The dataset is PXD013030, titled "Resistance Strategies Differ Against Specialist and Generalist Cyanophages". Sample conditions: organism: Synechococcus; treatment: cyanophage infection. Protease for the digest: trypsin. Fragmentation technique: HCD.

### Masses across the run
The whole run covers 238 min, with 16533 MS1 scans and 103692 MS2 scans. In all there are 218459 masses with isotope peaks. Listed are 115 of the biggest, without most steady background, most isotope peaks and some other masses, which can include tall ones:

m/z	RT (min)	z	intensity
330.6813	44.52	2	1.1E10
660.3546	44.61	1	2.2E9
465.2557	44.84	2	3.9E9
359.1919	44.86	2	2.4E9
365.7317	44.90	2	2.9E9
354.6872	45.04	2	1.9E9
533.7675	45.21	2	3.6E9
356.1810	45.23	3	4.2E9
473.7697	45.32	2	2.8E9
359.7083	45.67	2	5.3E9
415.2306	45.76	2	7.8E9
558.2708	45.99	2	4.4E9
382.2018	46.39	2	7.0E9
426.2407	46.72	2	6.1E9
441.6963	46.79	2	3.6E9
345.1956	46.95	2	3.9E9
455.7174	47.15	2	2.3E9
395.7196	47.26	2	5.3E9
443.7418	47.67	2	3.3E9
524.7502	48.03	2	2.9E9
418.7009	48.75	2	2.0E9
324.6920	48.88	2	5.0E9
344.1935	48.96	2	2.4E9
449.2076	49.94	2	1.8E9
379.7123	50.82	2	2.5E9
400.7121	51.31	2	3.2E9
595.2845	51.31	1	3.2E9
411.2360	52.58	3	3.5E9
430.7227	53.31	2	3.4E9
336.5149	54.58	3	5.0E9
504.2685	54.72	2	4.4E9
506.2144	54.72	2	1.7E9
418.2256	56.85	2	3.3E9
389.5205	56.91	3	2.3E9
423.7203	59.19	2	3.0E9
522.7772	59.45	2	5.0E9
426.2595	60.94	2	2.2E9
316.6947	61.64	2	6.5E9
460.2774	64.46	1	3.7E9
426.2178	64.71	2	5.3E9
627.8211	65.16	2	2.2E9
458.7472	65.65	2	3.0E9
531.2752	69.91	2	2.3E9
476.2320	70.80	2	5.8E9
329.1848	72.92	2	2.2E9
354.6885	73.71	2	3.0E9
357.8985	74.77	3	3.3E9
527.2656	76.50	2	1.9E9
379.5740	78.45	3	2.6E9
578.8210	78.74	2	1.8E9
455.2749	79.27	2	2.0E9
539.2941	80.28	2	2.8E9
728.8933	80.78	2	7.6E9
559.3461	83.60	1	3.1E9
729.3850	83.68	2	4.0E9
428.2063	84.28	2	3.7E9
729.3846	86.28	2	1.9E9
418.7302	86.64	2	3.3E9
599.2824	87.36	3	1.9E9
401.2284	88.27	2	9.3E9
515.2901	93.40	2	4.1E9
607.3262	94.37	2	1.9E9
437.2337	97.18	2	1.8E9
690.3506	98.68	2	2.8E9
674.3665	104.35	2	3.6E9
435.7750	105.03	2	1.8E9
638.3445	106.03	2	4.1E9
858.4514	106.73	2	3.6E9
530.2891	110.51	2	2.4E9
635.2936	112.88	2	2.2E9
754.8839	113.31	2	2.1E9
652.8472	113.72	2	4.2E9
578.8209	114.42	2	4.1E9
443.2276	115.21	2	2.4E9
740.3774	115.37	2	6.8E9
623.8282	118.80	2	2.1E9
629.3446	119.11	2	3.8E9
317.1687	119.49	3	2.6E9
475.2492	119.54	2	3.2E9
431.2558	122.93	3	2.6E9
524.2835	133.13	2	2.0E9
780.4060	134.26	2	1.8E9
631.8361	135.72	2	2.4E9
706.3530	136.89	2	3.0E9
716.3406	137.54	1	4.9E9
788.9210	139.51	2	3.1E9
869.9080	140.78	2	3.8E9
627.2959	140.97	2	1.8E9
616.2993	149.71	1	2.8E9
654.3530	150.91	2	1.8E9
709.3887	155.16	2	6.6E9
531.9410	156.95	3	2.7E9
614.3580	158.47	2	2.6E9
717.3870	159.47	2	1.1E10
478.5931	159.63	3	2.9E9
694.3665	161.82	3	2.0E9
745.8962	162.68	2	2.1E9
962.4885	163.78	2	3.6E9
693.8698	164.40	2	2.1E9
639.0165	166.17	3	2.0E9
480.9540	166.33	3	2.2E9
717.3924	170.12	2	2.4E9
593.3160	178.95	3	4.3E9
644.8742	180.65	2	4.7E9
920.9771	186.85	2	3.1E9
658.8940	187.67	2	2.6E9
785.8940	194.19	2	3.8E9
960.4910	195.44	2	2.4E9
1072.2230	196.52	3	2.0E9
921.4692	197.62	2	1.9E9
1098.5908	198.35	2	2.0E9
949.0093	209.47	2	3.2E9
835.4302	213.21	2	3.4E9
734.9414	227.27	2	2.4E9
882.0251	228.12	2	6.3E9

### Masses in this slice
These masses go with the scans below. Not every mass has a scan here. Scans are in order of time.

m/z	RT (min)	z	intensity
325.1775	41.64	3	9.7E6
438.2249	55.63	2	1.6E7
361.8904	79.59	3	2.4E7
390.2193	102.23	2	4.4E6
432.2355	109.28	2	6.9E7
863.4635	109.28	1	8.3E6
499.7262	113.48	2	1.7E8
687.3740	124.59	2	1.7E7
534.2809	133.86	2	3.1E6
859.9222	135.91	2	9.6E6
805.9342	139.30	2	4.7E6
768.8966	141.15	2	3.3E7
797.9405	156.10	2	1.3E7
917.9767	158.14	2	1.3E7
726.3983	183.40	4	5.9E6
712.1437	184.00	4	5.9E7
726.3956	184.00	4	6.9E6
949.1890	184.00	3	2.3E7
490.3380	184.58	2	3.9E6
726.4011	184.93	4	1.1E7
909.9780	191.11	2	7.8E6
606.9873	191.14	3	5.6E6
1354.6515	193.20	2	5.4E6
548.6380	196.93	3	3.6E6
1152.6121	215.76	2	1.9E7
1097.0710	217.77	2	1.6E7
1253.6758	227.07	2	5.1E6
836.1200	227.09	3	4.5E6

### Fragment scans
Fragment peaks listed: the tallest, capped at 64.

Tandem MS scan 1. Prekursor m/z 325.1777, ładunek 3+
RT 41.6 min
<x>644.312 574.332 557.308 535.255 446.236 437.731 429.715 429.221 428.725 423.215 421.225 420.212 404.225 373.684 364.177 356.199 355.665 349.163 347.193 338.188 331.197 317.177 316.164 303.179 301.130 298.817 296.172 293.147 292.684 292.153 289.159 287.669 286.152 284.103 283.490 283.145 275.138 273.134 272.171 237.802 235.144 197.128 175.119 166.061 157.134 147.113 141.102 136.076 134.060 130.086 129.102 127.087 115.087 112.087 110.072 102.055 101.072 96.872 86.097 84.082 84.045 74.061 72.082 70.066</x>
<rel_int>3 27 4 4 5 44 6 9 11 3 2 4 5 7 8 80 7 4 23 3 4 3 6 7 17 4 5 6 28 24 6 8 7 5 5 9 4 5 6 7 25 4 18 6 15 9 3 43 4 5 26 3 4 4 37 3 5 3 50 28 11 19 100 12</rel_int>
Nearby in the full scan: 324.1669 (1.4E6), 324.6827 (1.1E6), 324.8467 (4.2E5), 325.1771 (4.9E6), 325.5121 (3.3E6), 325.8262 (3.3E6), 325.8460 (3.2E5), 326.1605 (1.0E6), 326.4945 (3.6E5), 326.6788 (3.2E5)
Top hit: VYHSRPSK, 0.90
Ion assignments: [(147.113, "y1"), (74.061, "y1++"), (331.197, "y3"), (574.332, "y5"), (287.669, "y5++"), (356.199, "y6++"), (237.802, "y6+++"), (437.731, "y7++"), (129.102, "y1-H2O"), (130.086, "y1-NH3"), (557.308, "y5-NH3"), (347.193, "y6-H2O++"), (428.725, "y7-H2O++"), (429.221, "y7-NH3++"), (235.144, "a2"), (273.134, "int(YH-CO)"), (301.130, "int(YH)"), (70.066, "imm P"), (72.082, "imm V"), (84.082, "imm K-NH3"), (110.072, "imm H"), (112.087, "imm R-NH3"), (136.076, "imm Y")]

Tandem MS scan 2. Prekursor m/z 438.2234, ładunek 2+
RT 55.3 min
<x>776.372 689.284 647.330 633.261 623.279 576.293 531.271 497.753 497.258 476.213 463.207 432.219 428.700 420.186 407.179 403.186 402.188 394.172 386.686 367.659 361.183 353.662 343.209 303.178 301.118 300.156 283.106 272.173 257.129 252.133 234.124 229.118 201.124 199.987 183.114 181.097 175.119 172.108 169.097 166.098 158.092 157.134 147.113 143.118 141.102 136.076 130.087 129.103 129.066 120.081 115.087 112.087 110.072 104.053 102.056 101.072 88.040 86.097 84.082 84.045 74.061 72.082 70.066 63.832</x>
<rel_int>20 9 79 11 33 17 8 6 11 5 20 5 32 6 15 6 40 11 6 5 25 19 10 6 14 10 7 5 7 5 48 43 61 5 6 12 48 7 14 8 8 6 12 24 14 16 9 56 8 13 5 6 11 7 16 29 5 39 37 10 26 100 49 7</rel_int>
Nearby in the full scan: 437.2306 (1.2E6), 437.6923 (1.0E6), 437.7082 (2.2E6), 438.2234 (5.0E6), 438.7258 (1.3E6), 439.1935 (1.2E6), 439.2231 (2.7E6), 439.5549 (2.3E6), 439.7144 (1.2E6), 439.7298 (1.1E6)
Top hit: VEALC[Carbamidomethyl]QR, 0.99
Ion assignments: [(175.119, "y1"), (303.178, "y2"), (463.207, "y3"), (576.293, "y4"), (647.330, "y5"), (776.372, "y6"), (229.118, "b2"), (300.156, "b3"), (158.092, "y1-NH3"), (201.124, "a2"), (72.082, "imm V"), (84.045, "imm E-H2O"), (86.097, "imm L/I"), (101.072, "imm Q"), (102.056, "imm E"), (112.087, "imm R-NH3")]

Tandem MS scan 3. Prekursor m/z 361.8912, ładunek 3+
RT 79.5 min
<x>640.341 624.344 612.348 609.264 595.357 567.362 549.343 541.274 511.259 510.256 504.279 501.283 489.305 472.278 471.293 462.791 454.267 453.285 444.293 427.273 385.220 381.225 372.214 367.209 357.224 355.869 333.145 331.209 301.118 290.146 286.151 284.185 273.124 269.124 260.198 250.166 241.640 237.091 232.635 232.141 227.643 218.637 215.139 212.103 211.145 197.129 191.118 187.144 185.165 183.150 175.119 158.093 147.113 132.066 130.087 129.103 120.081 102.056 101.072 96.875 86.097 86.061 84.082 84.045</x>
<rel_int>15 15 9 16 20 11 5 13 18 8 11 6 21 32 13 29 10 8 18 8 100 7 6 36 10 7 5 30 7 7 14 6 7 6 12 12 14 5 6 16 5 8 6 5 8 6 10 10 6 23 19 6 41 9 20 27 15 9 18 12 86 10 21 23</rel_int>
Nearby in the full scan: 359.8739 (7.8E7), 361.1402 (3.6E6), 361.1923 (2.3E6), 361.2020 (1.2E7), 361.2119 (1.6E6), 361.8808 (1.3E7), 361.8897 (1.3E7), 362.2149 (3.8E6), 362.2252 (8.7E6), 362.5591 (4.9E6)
Top hit: ERVPLQTLK, 0.99
Ion assignments: [(147.113, "y1"), (260.198, "y2"), (489.305, "y4"), (286.151, "b2"), (385.220, "b3"), (241.640, "b4++"), (595.357, "b5"), (129.103, "y1-H2O"), (130.087, "y1-NH3"), (471.293, "y4-H2O"), (472.278, "y4-NH3"), (269.124, "b2-NH3"), (367.209, "b3-H2O"), (232.635, "b4-H2O++"), (102.056, "a1"), (357.224, "a3"), (567.362, "a5"), (183.150, "int(PL-CO)"), (187.144, "int(TL-CO)"), (197.129, "int(VP)"), (211.145, "int(PL)"), (215.139, "int(TL)"), (84.045, "imm E-H2O"), (84.082, "imm K-NH3"), (86.097, "imm L/I"), (101.072, "imm Q")]

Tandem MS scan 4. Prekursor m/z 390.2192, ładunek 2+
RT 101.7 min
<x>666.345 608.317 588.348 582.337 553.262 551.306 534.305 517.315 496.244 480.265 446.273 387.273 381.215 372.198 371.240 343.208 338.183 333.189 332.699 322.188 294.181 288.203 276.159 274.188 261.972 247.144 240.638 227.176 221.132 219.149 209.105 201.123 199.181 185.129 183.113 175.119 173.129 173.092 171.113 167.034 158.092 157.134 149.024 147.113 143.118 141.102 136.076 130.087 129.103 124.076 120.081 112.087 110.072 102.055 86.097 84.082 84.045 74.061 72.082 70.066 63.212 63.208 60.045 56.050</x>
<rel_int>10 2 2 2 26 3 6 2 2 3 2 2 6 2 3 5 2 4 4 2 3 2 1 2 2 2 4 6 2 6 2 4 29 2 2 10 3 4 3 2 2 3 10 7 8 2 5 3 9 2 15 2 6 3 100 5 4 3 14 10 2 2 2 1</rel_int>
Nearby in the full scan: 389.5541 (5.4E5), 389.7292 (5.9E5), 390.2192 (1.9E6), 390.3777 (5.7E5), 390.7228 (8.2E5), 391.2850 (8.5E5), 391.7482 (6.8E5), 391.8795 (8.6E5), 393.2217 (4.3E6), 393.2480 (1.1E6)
Top hit: LLGN[Deamidated]SFK, 0.98
Ion assignments: [(147.113, "y1"), (294.181, "y2"), (381.215, "y3"), (496.244, "y4"), (553.262, "y5"), (666.345, "y6"), (227.176, "b2"), (129.103, "y1-H2O"), (130.087, "y1-NH3"), (199.181, "a2"), (143.118, "int(LG-CO)"), (171.113, "int(LG)"), (60.045, "imm S"), (84.082, "imm K-NH3"), (86.097, "imm L/I"), (120.081, "imm F")]

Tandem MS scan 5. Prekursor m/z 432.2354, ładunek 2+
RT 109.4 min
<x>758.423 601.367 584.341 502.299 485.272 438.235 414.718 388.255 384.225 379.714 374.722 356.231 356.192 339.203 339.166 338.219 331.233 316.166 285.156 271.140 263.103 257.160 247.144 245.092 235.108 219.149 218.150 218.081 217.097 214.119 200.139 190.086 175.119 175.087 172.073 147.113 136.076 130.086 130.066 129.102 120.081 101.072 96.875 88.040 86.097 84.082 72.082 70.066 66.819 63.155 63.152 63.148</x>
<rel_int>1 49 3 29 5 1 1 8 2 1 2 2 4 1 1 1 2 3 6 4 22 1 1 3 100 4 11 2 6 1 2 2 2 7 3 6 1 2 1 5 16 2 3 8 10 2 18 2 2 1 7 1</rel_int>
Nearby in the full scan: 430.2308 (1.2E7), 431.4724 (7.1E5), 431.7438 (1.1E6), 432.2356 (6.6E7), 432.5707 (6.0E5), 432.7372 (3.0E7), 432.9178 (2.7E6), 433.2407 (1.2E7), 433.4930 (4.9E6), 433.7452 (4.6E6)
Top hit: DFVNGLAK, 0.99
Ion assignments: [(147.113, "y1"), (218.150, "y2"), (331.233, "y3"), (388.255, "y4"), (502.299, "y5"), (601.367, "y6"), (374.722, "y7++"), (263.103, "b2"), (129.102, "y1-H2O"), (130.086, "y1-NH3"), (200.139, "y2-H2O"), (485.272, "y5-NH3"), (584.341, "y6-NH3"), (245.092, "b2-H2O"), (88.040, "a1"), (235.108, "a2"), (172.073, "int(NG)"), (214.119, "int(VN)"), (219.149, "int(FV-CO)"), (247.144, "int(FV)"), (271.140, "int(VNG)"), (285.156, "int(NGL)"), (356.192, "int(NGLA)"), (384.225, "int(VNGL)"), (72.082, "imm V"), (84.082, "imm K-NH3"), (86.097, "imm L/I"), (120.081, "imm F")]

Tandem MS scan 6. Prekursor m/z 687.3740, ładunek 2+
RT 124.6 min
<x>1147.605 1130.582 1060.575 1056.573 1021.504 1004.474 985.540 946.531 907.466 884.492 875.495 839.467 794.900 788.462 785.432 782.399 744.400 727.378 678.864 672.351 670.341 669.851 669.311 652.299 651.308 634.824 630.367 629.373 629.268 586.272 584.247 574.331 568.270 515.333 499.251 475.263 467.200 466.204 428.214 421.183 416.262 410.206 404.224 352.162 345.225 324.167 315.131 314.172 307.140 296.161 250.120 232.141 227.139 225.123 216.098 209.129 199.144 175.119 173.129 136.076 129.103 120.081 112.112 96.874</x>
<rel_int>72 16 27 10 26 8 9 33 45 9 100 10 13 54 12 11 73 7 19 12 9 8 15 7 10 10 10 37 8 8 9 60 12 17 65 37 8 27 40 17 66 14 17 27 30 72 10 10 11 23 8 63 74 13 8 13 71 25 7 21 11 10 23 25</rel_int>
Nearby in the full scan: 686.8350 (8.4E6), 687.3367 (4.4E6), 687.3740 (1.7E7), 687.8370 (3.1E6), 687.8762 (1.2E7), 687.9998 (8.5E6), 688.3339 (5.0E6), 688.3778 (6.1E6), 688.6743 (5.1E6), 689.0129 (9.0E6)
Top hit: [Delta:H(2)C(2)]-ISSNASTIVASAAR, 0.85
Ion assignments: [(175.119, "y1"), (404.224, "y4"), (475.263, "y5"), (574.331, "y6"), (788.462, "y8"), (875.495, "y9"), (946.531, "y10"), (1060.575, "y11"), (1147.605, "y12"), (227.139, "b2"), (314.172, "b3"), (428.214, "b4"), (499.251, "b5"), (1130.582, "y12-NH3"), (209.129, "b2-H2O"), (296.161, "b3-H2O"), (410.206, "b4-H2O"), (568.270, "b6-H2O"), (782.399, "b8-H2O"), (112.112, "a1"), (199.144, "a2"), (678.864, "precursor-NH3++")]

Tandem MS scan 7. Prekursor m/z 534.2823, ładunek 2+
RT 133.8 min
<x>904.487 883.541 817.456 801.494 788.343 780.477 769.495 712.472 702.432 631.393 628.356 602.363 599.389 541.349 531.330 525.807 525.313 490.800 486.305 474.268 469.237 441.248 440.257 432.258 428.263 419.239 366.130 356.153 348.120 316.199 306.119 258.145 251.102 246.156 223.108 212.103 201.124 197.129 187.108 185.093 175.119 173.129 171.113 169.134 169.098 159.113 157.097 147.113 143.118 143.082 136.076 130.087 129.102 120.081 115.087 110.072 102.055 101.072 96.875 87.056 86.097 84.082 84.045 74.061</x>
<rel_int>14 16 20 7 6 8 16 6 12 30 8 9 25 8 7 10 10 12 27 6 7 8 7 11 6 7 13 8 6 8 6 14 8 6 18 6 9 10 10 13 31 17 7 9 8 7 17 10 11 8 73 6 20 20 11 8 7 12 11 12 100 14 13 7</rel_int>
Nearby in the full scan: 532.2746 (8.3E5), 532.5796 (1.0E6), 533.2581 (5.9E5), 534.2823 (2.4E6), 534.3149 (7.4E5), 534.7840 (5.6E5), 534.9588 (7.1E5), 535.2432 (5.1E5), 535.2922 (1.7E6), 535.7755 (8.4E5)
Top hit: YSDAPVLFR, 0.98
Ion assignments: [(175.119, "y1"), (631.393, "y5"), (316.199, "y5++"), (702.432, "y6"), (817.456, "y7"), (904.487, "y8"), (251.102, "b2"), (366.130, "b3"), (348.120, "b3-H2O"), (223.108, "a2"), (169.098, "int(AP)"), (169.134, "int(PV-CO)"), (197.129, "int(PV)"), (86.097, "imm L/I"), (120.081, "imm F"), (136.076, "imm Y")]

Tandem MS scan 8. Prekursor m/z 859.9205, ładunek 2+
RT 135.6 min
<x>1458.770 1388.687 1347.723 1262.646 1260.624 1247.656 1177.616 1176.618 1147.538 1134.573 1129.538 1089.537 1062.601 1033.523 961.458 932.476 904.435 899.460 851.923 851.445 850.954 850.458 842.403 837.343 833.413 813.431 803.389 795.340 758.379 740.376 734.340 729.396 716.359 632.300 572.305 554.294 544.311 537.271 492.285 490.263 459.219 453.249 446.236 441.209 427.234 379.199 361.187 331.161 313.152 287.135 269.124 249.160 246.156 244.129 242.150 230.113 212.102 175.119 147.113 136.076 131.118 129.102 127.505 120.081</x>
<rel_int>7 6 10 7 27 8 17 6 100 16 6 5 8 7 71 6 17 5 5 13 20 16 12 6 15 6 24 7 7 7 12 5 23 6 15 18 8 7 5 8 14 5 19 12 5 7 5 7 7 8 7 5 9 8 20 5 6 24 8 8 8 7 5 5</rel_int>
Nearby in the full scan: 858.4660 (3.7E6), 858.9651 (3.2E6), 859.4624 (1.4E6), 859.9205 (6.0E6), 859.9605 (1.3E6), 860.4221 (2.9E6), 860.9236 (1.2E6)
Top hit: ATGTQIWGTSPESIDR, 0.99
Ion assignments: [(175.119, "y1"), (490.263, "y4"), (716.359, "y6"), (803.389, "y7"), (904.435, "y8"), (961.458, "y9"), (1147.538, "y10"), (1260.624, "y11"), (1388.687, "y12"), (230.113, "b3"), (331.161, "b4"), (459.219, "b5"), (572.305, "b6"), (758.379, "b7"), (1129.538, "y10-H2O"), (212.102, "b3-H2O"), (313.152, "b4-H2O"), (441.209, "b5-H2O"), (554.294, "b6-H2O"), (740.376, "b7-H2O"), (544.311, "a6"), (242.150, "int(QI)"), (269.124, "int(GTQ-H2O)"), (287.135, "int(GTQ)")]

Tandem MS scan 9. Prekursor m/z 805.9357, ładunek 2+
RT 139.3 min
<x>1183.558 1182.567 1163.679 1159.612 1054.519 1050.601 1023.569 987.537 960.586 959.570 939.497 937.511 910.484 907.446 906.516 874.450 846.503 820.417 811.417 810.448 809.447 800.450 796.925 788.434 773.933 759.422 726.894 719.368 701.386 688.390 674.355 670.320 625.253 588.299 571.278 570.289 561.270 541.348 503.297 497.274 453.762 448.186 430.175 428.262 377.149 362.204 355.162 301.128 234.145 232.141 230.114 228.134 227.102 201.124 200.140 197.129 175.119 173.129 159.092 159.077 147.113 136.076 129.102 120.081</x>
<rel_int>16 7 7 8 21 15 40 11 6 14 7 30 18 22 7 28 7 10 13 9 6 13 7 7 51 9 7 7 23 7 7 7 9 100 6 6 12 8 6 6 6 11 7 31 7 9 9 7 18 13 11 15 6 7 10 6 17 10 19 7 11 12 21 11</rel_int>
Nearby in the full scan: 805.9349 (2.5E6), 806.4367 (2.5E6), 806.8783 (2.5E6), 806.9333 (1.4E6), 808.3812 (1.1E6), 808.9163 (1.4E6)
Top hit: SAAM[Oxidation]ALLHVIPEQSK, 0.99
Ion assignments: [(147.113, "y1"), (234.145, "y2"), (362.204, "y3"), (588.299, "y5"), (701.386, "y6"), (800.450, "y7"), (937.511, "y8"), (1050.601, "y9"), (1163.679, "y10"), (726.894, "y13++"), (159.077, "b2"), (230.114, "b3"), (377.149, "b4"), (448.186, "b5"), (561.270, "b6"), (674.355, "b7"), (811.417, "b8"), (910.484, "b9"), (1023.569, "b10"), (129.102, "y1-H2O"), (570.289, "y5-H2O"), (571.278, "y5-NH3"), (430.175, "b5-H2O"), (497.274, "b6-CH4SO"), (959.570, "b10-CH4SO"), (773.933, "precursor-CH4SO++"), (796.925, "precursor-H2O++"), (227.102, "int(PE)"), (355.162, "int(PEQ)")]

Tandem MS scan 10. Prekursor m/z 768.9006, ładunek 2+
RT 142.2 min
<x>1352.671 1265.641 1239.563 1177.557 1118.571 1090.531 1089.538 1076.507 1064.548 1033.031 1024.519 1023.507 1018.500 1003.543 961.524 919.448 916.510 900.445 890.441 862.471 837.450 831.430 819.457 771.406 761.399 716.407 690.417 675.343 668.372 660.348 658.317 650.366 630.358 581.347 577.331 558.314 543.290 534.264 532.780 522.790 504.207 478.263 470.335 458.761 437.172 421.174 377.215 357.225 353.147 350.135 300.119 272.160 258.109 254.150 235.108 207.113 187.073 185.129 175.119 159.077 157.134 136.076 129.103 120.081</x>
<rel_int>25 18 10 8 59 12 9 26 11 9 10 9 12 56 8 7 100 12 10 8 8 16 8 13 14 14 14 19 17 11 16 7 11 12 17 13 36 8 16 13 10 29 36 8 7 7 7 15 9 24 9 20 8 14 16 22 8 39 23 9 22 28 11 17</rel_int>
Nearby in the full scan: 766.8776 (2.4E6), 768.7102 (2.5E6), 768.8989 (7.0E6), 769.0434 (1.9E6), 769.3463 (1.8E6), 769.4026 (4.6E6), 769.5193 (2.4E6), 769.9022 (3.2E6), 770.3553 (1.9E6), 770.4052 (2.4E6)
Top hit: LASFDSPELVTTTR, 0.99
Ion assignments: [(175.119, "y1"), (377.215, "y3"), (478.263, "y4"), (577.331, "y5"), (690.417, "y6"), (819.457, "y7"), (916.510, "y8"), (458.761, "y8++"), (1003.543, "y9"), (1118.571, "y10"), (1265.641, "y11"), (1352.671, "y12"), (185.129, "b2"), (272.160, "b3"), (254.150, "b3-H2O"), (157.134, "a2"), (159.077, "int(AS)"), (207.113, "int(SF-CO)"), (235.108, "int(SF)"), (300.119, "int(DSP)"), (350.135, "int(SFD)"), (421.174, "int(ASFD)"), (120.081, "imm F")]

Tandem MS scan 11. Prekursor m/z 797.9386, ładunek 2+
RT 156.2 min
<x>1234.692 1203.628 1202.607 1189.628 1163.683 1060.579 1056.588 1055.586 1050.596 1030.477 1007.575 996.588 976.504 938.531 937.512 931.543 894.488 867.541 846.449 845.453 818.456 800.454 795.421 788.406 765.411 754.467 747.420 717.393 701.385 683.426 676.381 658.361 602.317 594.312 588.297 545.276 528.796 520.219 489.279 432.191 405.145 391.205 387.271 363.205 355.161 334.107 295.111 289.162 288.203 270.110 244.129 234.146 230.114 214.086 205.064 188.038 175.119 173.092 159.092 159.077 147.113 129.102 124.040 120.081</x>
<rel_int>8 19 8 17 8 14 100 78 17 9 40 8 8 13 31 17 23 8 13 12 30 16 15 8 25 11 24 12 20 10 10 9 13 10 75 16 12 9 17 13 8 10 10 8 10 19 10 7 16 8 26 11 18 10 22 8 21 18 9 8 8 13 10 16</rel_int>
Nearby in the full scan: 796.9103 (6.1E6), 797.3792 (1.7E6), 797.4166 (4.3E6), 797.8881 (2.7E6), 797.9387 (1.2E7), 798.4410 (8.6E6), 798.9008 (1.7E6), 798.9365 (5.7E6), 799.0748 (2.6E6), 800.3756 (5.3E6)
Against scan 9, the neutral mass is about 15.99 Da lighter. Recurring here: that scan's y1, y2, y5, y6, y7, y8, y9 and y10. Shifted by that mass: that scan's b5 to 432.191, b6 to 545.276, b7 to 658.361, b8 to 795.421, b9 to 894.488.
Top hit: SAAMALLHVIPEQSK, 0.99
Ion assignments: [(147.113, "y1"), (234.146, "y2"), (588.297, "y5"), (701.385, "y6"), (800.454, "y7"), (937.512, "y8"), (1050.596, "y9"), (1163.683, "y10"), (159.077, "b2"), (230.114, "b3"), (432.191, "b5"), (545.276, "b6"), (658.361, "b7"), (795.421, "b8"), (894.488, "b9"), (1007.575, "b10"), (129.102, "y1-H2O"), (355.161, "int(PEQ)")]
Another precursor seems to contribute: TAAFM[Oxidation]PLQEVSINR/2 at m/z 796.91, with b2 173.092, y1 175.119, b3 244.129, y2 289.162, y4 489.279, y6 717.393, y7 845.453, y9 1055.586

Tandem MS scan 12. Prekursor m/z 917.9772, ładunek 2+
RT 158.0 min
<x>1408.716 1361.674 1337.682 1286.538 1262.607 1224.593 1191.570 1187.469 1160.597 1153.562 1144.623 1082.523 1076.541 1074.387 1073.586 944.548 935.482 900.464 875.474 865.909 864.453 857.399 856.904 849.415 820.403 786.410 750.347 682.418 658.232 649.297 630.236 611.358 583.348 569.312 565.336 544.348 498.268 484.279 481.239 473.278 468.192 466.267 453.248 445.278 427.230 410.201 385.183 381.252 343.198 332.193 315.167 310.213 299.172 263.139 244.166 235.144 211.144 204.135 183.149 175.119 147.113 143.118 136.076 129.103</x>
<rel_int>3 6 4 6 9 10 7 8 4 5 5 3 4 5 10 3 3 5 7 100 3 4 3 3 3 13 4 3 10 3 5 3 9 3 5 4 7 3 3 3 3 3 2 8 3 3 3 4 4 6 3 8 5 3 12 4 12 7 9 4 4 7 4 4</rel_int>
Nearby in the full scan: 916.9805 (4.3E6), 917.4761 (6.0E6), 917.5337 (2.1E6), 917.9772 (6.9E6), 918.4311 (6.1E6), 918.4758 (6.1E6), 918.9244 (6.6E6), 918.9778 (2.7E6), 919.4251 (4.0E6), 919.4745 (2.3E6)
Top hit: IGGAQAIAAM[Oxidation]AFGTESVPK, 0.99
Ion assignments: [(147.113, "y1"), (244.166, "y2"), (864.453, "y8"), (935.482, "y9"), (1082.523, "y10"), (1153.562, "y11"), (1224.593, "y12"), (1337.682, "y13"), (1408.716, "y14"), (299.172, "b4"), (427.230, "b5"), (498.268, "b6"), (611.358, "b7"), (900.464, "b10"), (129.103, "y1-H2O"), (1160.597, "y12-CH4SO"), (410.201, "b5-NH3"), (481.239, "b6-NH3"), (143.118, "a2")]

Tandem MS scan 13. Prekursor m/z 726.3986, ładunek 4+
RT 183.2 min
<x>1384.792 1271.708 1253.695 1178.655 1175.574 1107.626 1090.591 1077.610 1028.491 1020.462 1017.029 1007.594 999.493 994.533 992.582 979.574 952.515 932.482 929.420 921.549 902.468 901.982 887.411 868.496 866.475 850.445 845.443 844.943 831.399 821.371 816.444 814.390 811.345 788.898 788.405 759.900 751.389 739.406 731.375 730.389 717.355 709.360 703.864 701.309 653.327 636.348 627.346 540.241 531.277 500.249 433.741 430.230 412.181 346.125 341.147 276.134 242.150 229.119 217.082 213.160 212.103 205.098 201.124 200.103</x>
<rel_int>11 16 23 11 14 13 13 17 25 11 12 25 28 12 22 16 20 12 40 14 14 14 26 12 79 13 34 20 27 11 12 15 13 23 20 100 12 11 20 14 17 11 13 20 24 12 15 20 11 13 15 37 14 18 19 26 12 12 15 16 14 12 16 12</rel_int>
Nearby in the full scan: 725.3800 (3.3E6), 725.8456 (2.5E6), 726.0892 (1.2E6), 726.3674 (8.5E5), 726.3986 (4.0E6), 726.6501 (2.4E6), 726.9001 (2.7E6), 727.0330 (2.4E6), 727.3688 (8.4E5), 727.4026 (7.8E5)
Top hit: GLLLRPVEEYTIPNEAQLPELSH[Carbamidomethyl]VK, 0.30 or GLLLRPVEEYTIPNEAQLPE[Carbamidomethyl]LSHVK, 0.05
Ion assignments for the leading candidate: [(866.475, "y7"), (433.741, "y7++"), (979.574, "y8"), (1107.626, "y9"), (1178.655, "y10"), (759.900, "y13++"), (816.444, "y14++"), (1007.594, "b9"), (1271.708, "b11"), (636.348, "b11++"), (1384.792, "b12"), (1090.591, "y9-NH3"), (751.389, "y13-NH3++"), (1253.695, "b11-H2O"), (627.346, "b11-H2O++"), (341.147, "int(PNE)"), (412.181, "int(PNEA)"), (540.241, "int(PNEAQ)"), (653.327, "int(PNEAQL)")]

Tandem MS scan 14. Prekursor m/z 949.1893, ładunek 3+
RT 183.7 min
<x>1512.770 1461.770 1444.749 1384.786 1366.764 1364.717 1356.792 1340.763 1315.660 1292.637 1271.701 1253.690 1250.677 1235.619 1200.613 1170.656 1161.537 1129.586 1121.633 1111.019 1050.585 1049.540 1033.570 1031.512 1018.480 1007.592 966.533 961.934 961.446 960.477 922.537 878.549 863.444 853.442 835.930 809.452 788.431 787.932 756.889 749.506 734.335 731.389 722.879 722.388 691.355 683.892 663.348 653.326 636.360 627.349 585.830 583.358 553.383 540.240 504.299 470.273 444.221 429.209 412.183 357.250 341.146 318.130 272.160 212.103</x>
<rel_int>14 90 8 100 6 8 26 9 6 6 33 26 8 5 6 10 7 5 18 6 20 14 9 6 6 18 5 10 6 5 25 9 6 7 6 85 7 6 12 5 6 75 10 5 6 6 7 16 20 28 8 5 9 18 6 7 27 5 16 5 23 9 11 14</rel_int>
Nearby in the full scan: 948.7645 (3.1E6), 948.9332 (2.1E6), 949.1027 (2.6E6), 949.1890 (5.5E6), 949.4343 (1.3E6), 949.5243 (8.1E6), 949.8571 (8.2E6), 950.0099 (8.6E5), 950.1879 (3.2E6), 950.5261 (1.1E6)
Top hit: GLLLRPVEEYTIPNEAQLPELSHVK, 0.99
Ion assignments: [(470.273, "y4"), (583.358, "y5"), (809.452, "y7"), (922.537, "y8"), (1121.633, "y10"), (1250.677, "y11"), (1364.717, "y12"), (1461.770, "y13"), (731.389, "y13++"), (787.932, "y14++"), (553.383, "b5"), (749.506, "b7"), (878.549, "b8"), (1007.592, "b9"), (504.299, "b9++"), (1170.656, "b10"), (585.830, "b10++"), (1271.701, "b11"), (636.360, "b11++"), (1384.786, "b12"), (1033.570, "y9-NH3"), (1444.749, "y13-NH3"), (722.388, "y13-H2O++"), (722.879, "y13-NH3++"), (1253.690, "b11-H2O"), (627.349, "b11-H2O++"), (1366.764, "b12-H2O"), (683.892, "b12-H2O++"), (1356.792, "a12"), (212.103, "int(PN)"), (341.146, "int(PNE)"), (412.183, "int(PNEA)"), (540.240, "int(PNEAQ)"), (653.326, "int(PNEAQL)"), (663.348, "int(PELSHV)"), (788.431, "y14++ 13C")]

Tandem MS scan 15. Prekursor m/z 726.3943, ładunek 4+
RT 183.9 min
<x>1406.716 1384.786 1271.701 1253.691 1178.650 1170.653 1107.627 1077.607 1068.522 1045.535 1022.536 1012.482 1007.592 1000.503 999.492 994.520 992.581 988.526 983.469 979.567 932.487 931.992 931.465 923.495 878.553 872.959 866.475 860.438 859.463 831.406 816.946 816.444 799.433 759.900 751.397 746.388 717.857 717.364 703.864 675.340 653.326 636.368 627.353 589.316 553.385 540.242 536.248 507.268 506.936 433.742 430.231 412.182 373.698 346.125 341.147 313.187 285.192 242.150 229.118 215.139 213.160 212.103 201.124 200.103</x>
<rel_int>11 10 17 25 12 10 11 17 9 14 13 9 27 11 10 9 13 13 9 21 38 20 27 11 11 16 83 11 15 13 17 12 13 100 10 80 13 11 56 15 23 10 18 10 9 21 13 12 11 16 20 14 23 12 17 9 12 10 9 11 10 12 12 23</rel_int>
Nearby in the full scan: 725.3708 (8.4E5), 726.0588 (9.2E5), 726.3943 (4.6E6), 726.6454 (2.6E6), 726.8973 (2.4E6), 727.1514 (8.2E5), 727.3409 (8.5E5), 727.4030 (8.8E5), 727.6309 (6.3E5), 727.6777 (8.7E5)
Top hit: GLLLRPVEEYTIPNEAQLPELSH[Carbamidomethyl]VK, 0.30 or GLLLRPVEEYTIPNEAQLPE[Carbamidomethyl]LSHVK, 0.05
Ion assignments for the leading candidate: [(866.475, "y7"), (433.742, "y7++"), (979.567, "y8"), (1107.627, "y9"), (1178.650, "y10"), (759.900, "y13++"), (506.936, "y13+++"), (816.444, "y14++"), (553.385, "b5"), (878.553, "b8"), (1007.592, "b9"), (1170.653, "b10"), (1271.701, "b11"), (1384.786, "b12"), (1253.691, "b11-H2O"), (627.353, "b11-H2O++"), (313.187, "int(AQL)"), (341.147, "int(PNE)"), (412.182, "int(PNEA)"), (540.242, "int(PNEAQ)"), (653.326, "int(PNEAQL)"), (507.268, "y13+++ 13C"), (816.946, "y14++ 13C")]

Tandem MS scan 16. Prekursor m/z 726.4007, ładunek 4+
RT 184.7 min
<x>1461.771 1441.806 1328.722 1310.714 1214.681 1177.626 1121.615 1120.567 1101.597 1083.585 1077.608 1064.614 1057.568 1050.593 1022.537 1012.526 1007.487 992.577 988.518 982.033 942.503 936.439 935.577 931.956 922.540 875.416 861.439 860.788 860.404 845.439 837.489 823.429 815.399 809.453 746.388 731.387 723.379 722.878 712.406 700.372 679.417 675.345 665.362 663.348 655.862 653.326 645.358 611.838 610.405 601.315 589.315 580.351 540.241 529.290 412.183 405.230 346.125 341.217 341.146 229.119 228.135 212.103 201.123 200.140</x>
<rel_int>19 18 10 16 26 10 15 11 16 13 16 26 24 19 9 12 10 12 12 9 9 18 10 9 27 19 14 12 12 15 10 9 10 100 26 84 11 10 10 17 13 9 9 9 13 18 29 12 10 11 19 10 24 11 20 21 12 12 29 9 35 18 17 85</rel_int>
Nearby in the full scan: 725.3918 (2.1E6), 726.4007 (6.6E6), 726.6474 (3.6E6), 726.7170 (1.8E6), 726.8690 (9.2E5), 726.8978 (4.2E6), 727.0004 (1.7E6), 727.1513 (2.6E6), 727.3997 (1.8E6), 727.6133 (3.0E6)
Relative to scan 14, this peptide measures about 57.03 Da heavier. The peaks in common include that scan's y7, y8, y13 and y13++. Moved by the same mass: that scan's b5 to 610.405, b8 to 935.577, b9 to 1064.614, b11 to 1328.722, b12 to 1441.806.
Top hit: [Carbamidomethyl]-GLLLRPVEEYTIPNEAQLPELSHVK, 0.65
Ion assignments: [(712.406, "y6"), (809.453, "y7"), (405.230, "y7++"), (922.540, "y8"), (1050.593, "y9"), (1461.771, "y13"), (731.387, "y13++"), (228.135, "b2"), (341.217, "b3"), (610.405, "b5"), (935.577, "b8"), (1064.614, "b9"), (1328.722, "b11"), (1441.806, "b12"), (722.878, "y13-NH3++"), (1310.714, "b11-H2O"), (655.862, "b11-H2O++"), (982.033, "b17-H2O++"), (200.140, "a2"), (201.123, "int(LS)"), (212.103, "int(PN)"), (229.119, "int(VE)"), (341.146, "int(PNE)"), (412.183, "int(PNEA)"), (540.241, "int(PNEAQ)"), (653.326, "int(PNEAQL)"), (663.348, "int(PELSHV)"), (723.379, "y13-NH3++ 13C")]

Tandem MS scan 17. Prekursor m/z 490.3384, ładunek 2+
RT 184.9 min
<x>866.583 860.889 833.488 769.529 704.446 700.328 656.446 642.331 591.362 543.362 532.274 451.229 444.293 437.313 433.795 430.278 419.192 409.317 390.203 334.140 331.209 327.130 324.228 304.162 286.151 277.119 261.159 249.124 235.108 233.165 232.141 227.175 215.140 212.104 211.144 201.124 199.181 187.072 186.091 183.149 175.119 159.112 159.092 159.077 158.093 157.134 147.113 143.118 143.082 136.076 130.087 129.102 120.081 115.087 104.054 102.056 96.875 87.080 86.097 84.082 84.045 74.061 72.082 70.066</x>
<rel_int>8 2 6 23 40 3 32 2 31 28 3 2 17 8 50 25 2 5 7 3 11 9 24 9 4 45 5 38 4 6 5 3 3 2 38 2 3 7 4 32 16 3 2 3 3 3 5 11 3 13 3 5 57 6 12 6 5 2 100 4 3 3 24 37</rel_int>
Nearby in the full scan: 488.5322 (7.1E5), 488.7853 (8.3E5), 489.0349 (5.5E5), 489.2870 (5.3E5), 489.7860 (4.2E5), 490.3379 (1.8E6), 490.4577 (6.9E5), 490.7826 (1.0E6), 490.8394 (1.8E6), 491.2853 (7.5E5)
Top hit: LPLLLGVVR, 0.99
Ion assignments: [(175.119, "y1"), (430.278, "y4"), (543.362, "y5"), (656.446, "y6"), (769.529, "y7"), (866.583, "y8"), (433.795, "y8++"), (211.144, "b2"), (324.228, "b3"), (437.313, "b4"), (158.093, "y1-NH3"), (183.149, "a2"), (409.317, "a4"), (199.181, "int(LL-CO)"), (227.175, "int(LL)"), (70.066, "imm P"), (72.082, "imm V"), (86.097, "imm L/I")]
Another precursor seems to contribute: FELFIVGR/2 at m/z 490.78, with y2 232.141, b2 277.119, y3 331.209, b3 390.203, y4 444.293, y5 591.362, y6 704.446, y7 833.488

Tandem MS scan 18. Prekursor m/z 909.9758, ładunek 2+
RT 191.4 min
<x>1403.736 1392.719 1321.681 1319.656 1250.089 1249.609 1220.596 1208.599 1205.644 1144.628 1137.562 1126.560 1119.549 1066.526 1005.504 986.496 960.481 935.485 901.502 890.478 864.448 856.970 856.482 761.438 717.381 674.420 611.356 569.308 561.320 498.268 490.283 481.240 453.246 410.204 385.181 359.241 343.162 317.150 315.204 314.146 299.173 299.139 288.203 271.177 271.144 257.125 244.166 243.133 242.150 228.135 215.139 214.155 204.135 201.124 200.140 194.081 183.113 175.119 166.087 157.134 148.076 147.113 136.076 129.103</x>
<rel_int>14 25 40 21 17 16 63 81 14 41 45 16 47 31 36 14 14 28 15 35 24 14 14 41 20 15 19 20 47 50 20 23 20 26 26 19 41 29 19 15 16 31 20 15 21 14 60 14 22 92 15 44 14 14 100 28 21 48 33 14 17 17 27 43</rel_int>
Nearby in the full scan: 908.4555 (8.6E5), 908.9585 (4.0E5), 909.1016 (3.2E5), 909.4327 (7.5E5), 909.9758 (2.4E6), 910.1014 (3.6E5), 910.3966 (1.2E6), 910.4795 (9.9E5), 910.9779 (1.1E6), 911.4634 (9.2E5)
Relative to scan 12, the neutral mass is about 16.00 Da lighter. Shared peaks include that scan's b4, b6, b7, y1, y2, y8 and y9. Shifted by that mass: that scan's y10 to 1066.526, y11 to 1137.562, y12 to 1208.599, y13 to 1321.681, y14 to 1392.719.
Top hit: IGGAQAIAAMAFGTESVPK, 0.99
Ion assignments: [(147.113, "y1"), (244.166, "y2"), (717.381, "y7"), (864.448, "y8"), (935.485, "y9"), (1066.526, "y10"), (1137.562, "y11"), (1208.599, "y12"), (1321.681, "y13"), (1392.719, "y14"), (228.135, "b3"), (299.173, "b4"), (498.268, "b6"), (611.356, "b7"), (129.103, "y1-H2O"), (1119.549, "y11-H2O"), (410.204, "b5-NH3"), (481.240, "b6-NH3"), (200.140, "a3"), (271.177, "a4"), (257.125, "int(GAQ)"), (314.146, "int(GGAQ)")]
Another precursor seems to contribute: NLDMSM[Oxidation]VDKVEQVTNDESIAMALR/3 at m/z 909.10, with y1 175.119, y2 288.203, b3 343.162, y3 359.241, y4 490.283, y5 561.320, y7 761.438, y8 890.478, y9 1005.504, y11 1220.596

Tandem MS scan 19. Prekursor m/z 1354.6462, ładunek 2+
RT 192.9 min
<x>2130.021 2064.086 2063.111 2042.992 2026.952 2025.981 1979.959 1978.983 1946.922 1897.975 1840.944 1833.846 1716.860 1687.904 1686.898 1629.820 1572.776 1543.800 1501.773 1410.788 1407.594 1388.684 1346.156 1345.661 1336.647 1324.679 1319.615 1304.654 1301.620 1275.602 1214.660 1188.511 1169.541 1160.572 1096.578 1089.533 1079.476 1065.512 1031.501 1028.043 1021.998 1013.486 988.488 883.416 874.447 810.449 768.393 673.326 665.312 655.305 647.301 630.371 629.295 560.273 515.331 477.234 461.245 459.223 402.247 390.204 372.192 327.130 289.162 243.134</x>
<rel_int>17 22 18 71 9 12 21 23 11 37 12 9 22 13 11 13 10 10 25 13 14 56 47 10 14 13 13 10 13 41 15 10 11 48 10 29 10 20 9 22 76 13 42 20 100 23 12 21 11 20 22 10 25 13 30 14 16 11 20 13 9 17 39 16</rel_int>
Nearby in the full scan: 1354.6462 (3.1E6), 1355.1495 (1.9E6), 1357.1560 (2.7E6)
Top hit: EIFSTSPGGDSGAILDATNPM[Oxidation]DLINR with an M+1 precursor, 0.95
Ion assignments: [(289.162, "y2"), (402.247, "y3"), (515.331, "y4"), (874.447, "y7"), (988.488, "y8"), (1089.533, "y9"), (1160.572, "y10"), (1275.602, "y11"), (1388.684, "y12"), (1501.773, "y13"), (1629.820, "y15"), (1716.860, "y16"), (2042.992, "y20"), (1021.998, "y20++"), (2130.021, "y21"), (1065.512, "y21++"), (243.134, "b2"), (390.204, "b3"), (477.234, "b4"), (665.312, "b6"), (1319.615, "b14"), (1833.846, "b19"), (810.449, "y7-CH4SO"), (1096.578, "y10-CH4SO"), (1324.679, "y12-CH4SO"), (1978.983, "y20-CH4SO"), (1013.486, "y20-NH3++"), (372.192, "b3-H2O"), (459.223, "b4-H2O"), (560.273, "b5-H2O"), (647.301, "b6-H2O"), (1188.511, "b13-H2O"), (327.130, "int(PGGD)")]

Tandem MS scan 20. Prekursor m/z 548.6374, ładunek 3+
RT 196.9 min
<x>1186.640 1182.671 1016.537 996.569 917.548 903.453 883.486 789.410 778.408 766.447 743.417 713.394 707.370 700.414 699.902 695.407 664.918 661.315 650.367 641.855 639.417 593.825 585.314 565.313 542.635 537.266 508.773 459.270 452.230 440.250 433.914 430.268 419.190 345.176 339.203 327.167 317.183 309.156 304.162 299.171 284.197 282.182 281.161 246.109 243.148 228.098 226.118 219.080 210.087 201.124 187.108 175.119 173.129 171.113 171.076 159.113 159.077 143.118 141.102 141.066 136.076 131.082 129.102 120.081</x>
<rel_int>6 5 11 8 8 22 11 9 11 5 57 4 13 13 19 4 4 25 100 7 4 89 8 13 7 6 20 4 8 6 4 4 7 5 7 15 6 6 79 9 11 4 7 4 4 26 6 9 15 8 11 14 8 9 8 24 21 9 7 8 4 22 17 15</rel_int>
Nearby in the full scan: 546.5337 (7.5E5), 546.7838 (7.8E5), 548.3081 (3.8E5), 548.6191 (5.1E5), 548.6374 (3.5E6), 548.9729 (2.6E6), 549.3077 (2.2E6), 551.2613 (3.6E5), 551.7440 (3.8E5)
Top hit: GTSVLGLLNKLEDER, 0.99
Ion assignments: [(175.119, "y1"), (304.162, "y2"), (419.190, "y3"), (661.315, "y5"), (789.410, "y6"), (903.453, "y7"), (452.230, "y7++"), (1016.537, "y8"), (508.773, "y8++"), (565.313, "y9++"), (1186.640, "y10"), (593.825, "y10++"), (650.367, "y11++"), (699.902, "y12++"), (743.417, "y13++"), (159.077, "b2"), (246.109, "b3"), (345.176, "b4"), (585.314, "y10-NH3++"), (641.855, "y11-NH3++"), (141.066, "b2-H2O"), (228.098, "b3-H2O"), (327.167, "b4-H2O"), (440.250, "b5-H2O"), (131.082, "a2"), (317.183, "a4"), (542.635, "precursor-H2O+++"), (143.118, "int(LG-CO)"), (159.113, "int(SV-CO)"), (171.113, "int(LG)"), (187.108, "int(SV)"), (284.197, "int(LGL)")]

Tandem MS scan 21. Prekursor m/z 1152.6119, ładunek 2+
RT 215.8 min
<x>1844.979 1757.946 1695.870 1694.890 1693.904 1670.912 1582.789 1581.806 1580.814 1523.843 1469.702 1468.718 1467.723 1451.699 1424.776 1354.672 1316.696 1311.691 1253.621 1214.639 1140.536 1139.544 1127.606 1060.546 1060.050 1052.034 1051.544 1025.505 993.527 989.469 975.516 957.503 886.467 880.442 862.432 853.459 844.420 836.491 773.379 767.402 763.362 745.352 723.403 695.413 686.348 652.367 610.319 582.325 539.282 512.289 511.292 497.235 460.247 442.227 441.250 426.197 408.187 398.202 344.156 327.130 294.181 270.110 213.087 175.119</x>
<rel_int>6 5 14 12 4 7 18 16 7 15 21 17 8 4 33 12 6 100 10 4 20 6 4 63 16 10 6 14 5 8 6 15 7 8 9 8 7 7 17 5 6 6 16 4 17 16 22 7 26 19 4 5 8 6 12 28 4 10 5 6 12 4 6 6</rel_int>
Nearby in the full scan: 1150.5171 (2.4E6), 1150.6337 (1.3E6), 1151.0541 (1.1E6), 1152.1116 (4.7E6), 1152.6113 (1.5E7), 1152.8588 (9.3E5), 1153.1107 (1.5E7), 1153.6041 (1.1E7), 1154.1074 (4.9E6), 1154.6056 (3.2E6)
Top hit: TSSLASSFVLPSGIALSPEGLDR, 0.99
Ion assignments: [(175.119, "y1"), (686.348, "y6"), (773.379, "y7"), (886.467, "y8"), (957.503, "y9"), (1127.606, "y11"), (1214.639, "y12"), (1311.691, "y13"), (1424.776, "y14"), (1523.843, "y15"), (1670.912, "y16"), (1757.946, "y17"), (880.442, "b9"), (993.527, "b10"), (1844.979, "b19"), (442.227, "b5-H2O"), (763.362, "b8-H2O"), (862.432, "b9-H2O"), (975.516, "b10-H2O")]

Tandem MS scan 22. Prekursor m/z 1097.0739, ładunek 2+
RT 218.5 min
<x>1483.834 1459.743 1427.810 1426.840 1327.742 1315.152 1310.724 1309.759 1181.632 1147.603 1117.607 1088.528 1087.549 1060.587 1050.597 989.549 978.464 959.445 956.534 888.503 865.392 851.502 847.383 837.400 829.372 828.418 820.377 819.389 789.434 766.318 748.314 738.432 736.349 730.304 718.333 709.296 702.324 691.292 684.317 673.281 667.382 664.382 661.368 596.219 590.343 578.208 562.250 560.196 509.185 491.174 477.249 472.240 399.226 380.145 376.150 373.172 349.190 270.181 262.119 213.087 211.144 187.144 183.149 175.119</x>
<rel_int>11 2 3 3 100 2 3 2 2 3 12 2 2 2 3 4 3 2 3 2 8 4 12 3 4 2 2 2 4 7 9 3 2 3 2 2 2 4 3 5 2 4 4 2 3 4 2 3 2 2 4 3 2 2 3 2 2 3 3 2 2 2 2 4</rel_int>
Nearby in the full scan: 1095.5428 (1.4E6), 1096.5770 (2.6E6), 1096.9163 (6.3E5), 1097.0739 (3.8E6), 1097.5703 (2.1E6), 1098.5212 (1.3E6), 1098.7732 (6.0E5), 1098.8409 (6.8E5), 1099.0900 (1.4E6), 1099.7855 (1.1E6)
Top hit: none found

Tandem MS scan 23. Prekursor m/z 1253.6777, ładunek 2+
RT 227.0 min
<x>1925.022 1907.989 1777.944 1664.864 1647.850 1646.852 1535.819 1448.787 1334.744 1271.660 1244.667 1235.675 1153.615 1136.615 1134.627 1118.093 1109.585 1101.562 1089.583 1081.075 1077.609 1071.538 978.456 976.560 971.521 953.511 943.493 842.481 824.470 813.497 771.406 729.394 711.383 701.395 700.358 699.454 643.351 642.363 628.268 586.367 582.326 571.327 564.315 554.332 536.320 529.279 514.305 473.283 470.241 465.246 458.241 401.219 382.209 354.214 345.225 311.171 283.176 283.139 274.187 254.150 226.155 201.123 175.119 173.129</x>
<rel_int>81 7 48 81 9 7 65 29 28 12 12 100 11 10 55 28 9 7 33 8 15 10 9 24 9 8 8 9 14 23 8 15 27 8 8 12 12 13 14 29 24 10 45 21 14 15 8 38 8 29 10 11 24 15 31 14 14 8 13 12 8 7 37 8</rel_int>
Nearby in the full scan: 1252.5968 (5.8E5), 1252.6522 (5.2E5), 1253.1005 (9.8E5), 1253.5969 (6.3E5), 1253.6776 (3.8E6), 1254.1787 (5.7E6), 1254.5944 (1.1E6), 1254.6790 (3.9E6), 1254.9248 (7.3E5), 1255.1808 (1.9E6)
Top hit: SIAGPGVFIESNVTGTYNLLQAVR, 0.90
Ion assignments: [(175.119, "y1"), (274.187, "y2"), (345.225, "y3"), (473.283, "y4"), (586.367, "y5"), (699.454, "y6"), (813.497, "y7"), (976.560, "y8"), (1077.609, "y9"), (1134.627, "y10"), (1235.675, "y11"), (1334.744, "y12"), (1448.787, "y13"), (1535.819, "y14"), (1664.864, "y15"), (1777.944, "y16"), (1925.022, "y17"), (1089.583, "y20++"), (1118.093, "y21++"), (1153.615, "y22++"), (201.123, "b2"), (582.326, "b7"), (729.394, "b8"), (842.481, "b9"), (971.521, "b10"), (1271.660, "b13"), (1646.852, "y15-H2O"), (1907.989, "y17-NH3"), (1081.075, "y20-NH3++"), (1109.585, "y21-NH3++"), (254.150, "b3-H2O"), (311.171, "b4-H2O"), (465.246, "b6-H2O"), (564.315, "b7-H2O"), (711.383, "b8-H2O"), (824.470, "b9-H2O"), (953.511, "b10-H2O"), (173.129, "a2"), (554.332, "a7"), (701.395, "a8"), (1244.667, "precursor-H2O++"), (283.139, "int(AGPG)"), (401.219, "int(PGVF)"), (514.305, "int(PGVFI)"), (1647.850, "y15-H2O 13C")]

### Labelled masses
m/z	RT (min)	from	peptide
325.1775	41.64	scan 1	VYHSRPSK
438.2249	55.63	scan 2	VEALC[Carbamidomethyl]QR
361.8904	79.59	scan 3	ERVPLQTLK
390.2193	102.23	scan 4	LLGN[Deamidated]SFK
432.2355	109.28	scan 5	DFVNGLAK
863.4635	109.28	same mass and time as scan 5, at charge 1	DFVNGLAK
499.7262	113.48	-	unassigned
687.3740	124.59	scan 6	[Delta:H(2)C(2)]-ISSNASTIVASAAR
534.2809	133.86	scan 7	YSDAPVLFR
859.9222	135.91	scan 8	ATGTQIWGTSPESIDR
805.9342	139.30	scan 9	SAAM[Oxidation]ALLHVIPEQSK
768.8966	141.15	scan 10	LASFDSPELVTTTR
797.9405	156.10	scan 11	SAAMALLHVIPEQSK
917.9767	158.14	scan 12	IGGAQAIAAM[Oxidation]AFGTESVPK
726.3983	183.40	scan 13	GLLLRPVEEYTIPNEAQLPELSH[Carbamidomethyl]VK (only a guess)
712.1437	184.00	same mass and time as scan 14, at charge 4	GLLLRPVEEYTIPNEAQLPELSHVK
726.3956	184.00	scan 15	GLLLRPVEEYTIPNEAQLPELSH[Carbamidomethyl]VK (only a guess)
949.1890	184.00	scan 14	GLLLRPVEEYTIPNEAQLPELSHVK
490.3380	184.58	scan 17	LPLLLGVVR
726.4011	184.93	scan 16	[Carbamidomethyl]-GLLLRPVEEYTIPNEAQLPELSHVK (uncertain)
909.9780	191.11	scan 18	IGGAQAIAAMAFGTESVPK
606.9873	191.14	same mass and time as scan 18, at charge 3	IGGAQAIAAMAFGTESVPK
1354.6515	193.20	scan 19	EIFSTSPGGDSGAILDATNPM[Oxidation]DLINR with an M+1 precursor
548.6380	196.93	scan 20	GTSVLGLLNKLEDER
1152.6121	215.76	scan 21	TSSLASSFVLPSGIALSPEGLDR
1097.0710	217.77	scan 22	unassigned
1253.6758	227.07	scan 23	SIAGPGVFIESNVTGTYNLLQAVR
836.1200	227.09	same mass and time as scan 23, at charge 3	SIAGPGVFIESNVTGTYNLLQAVR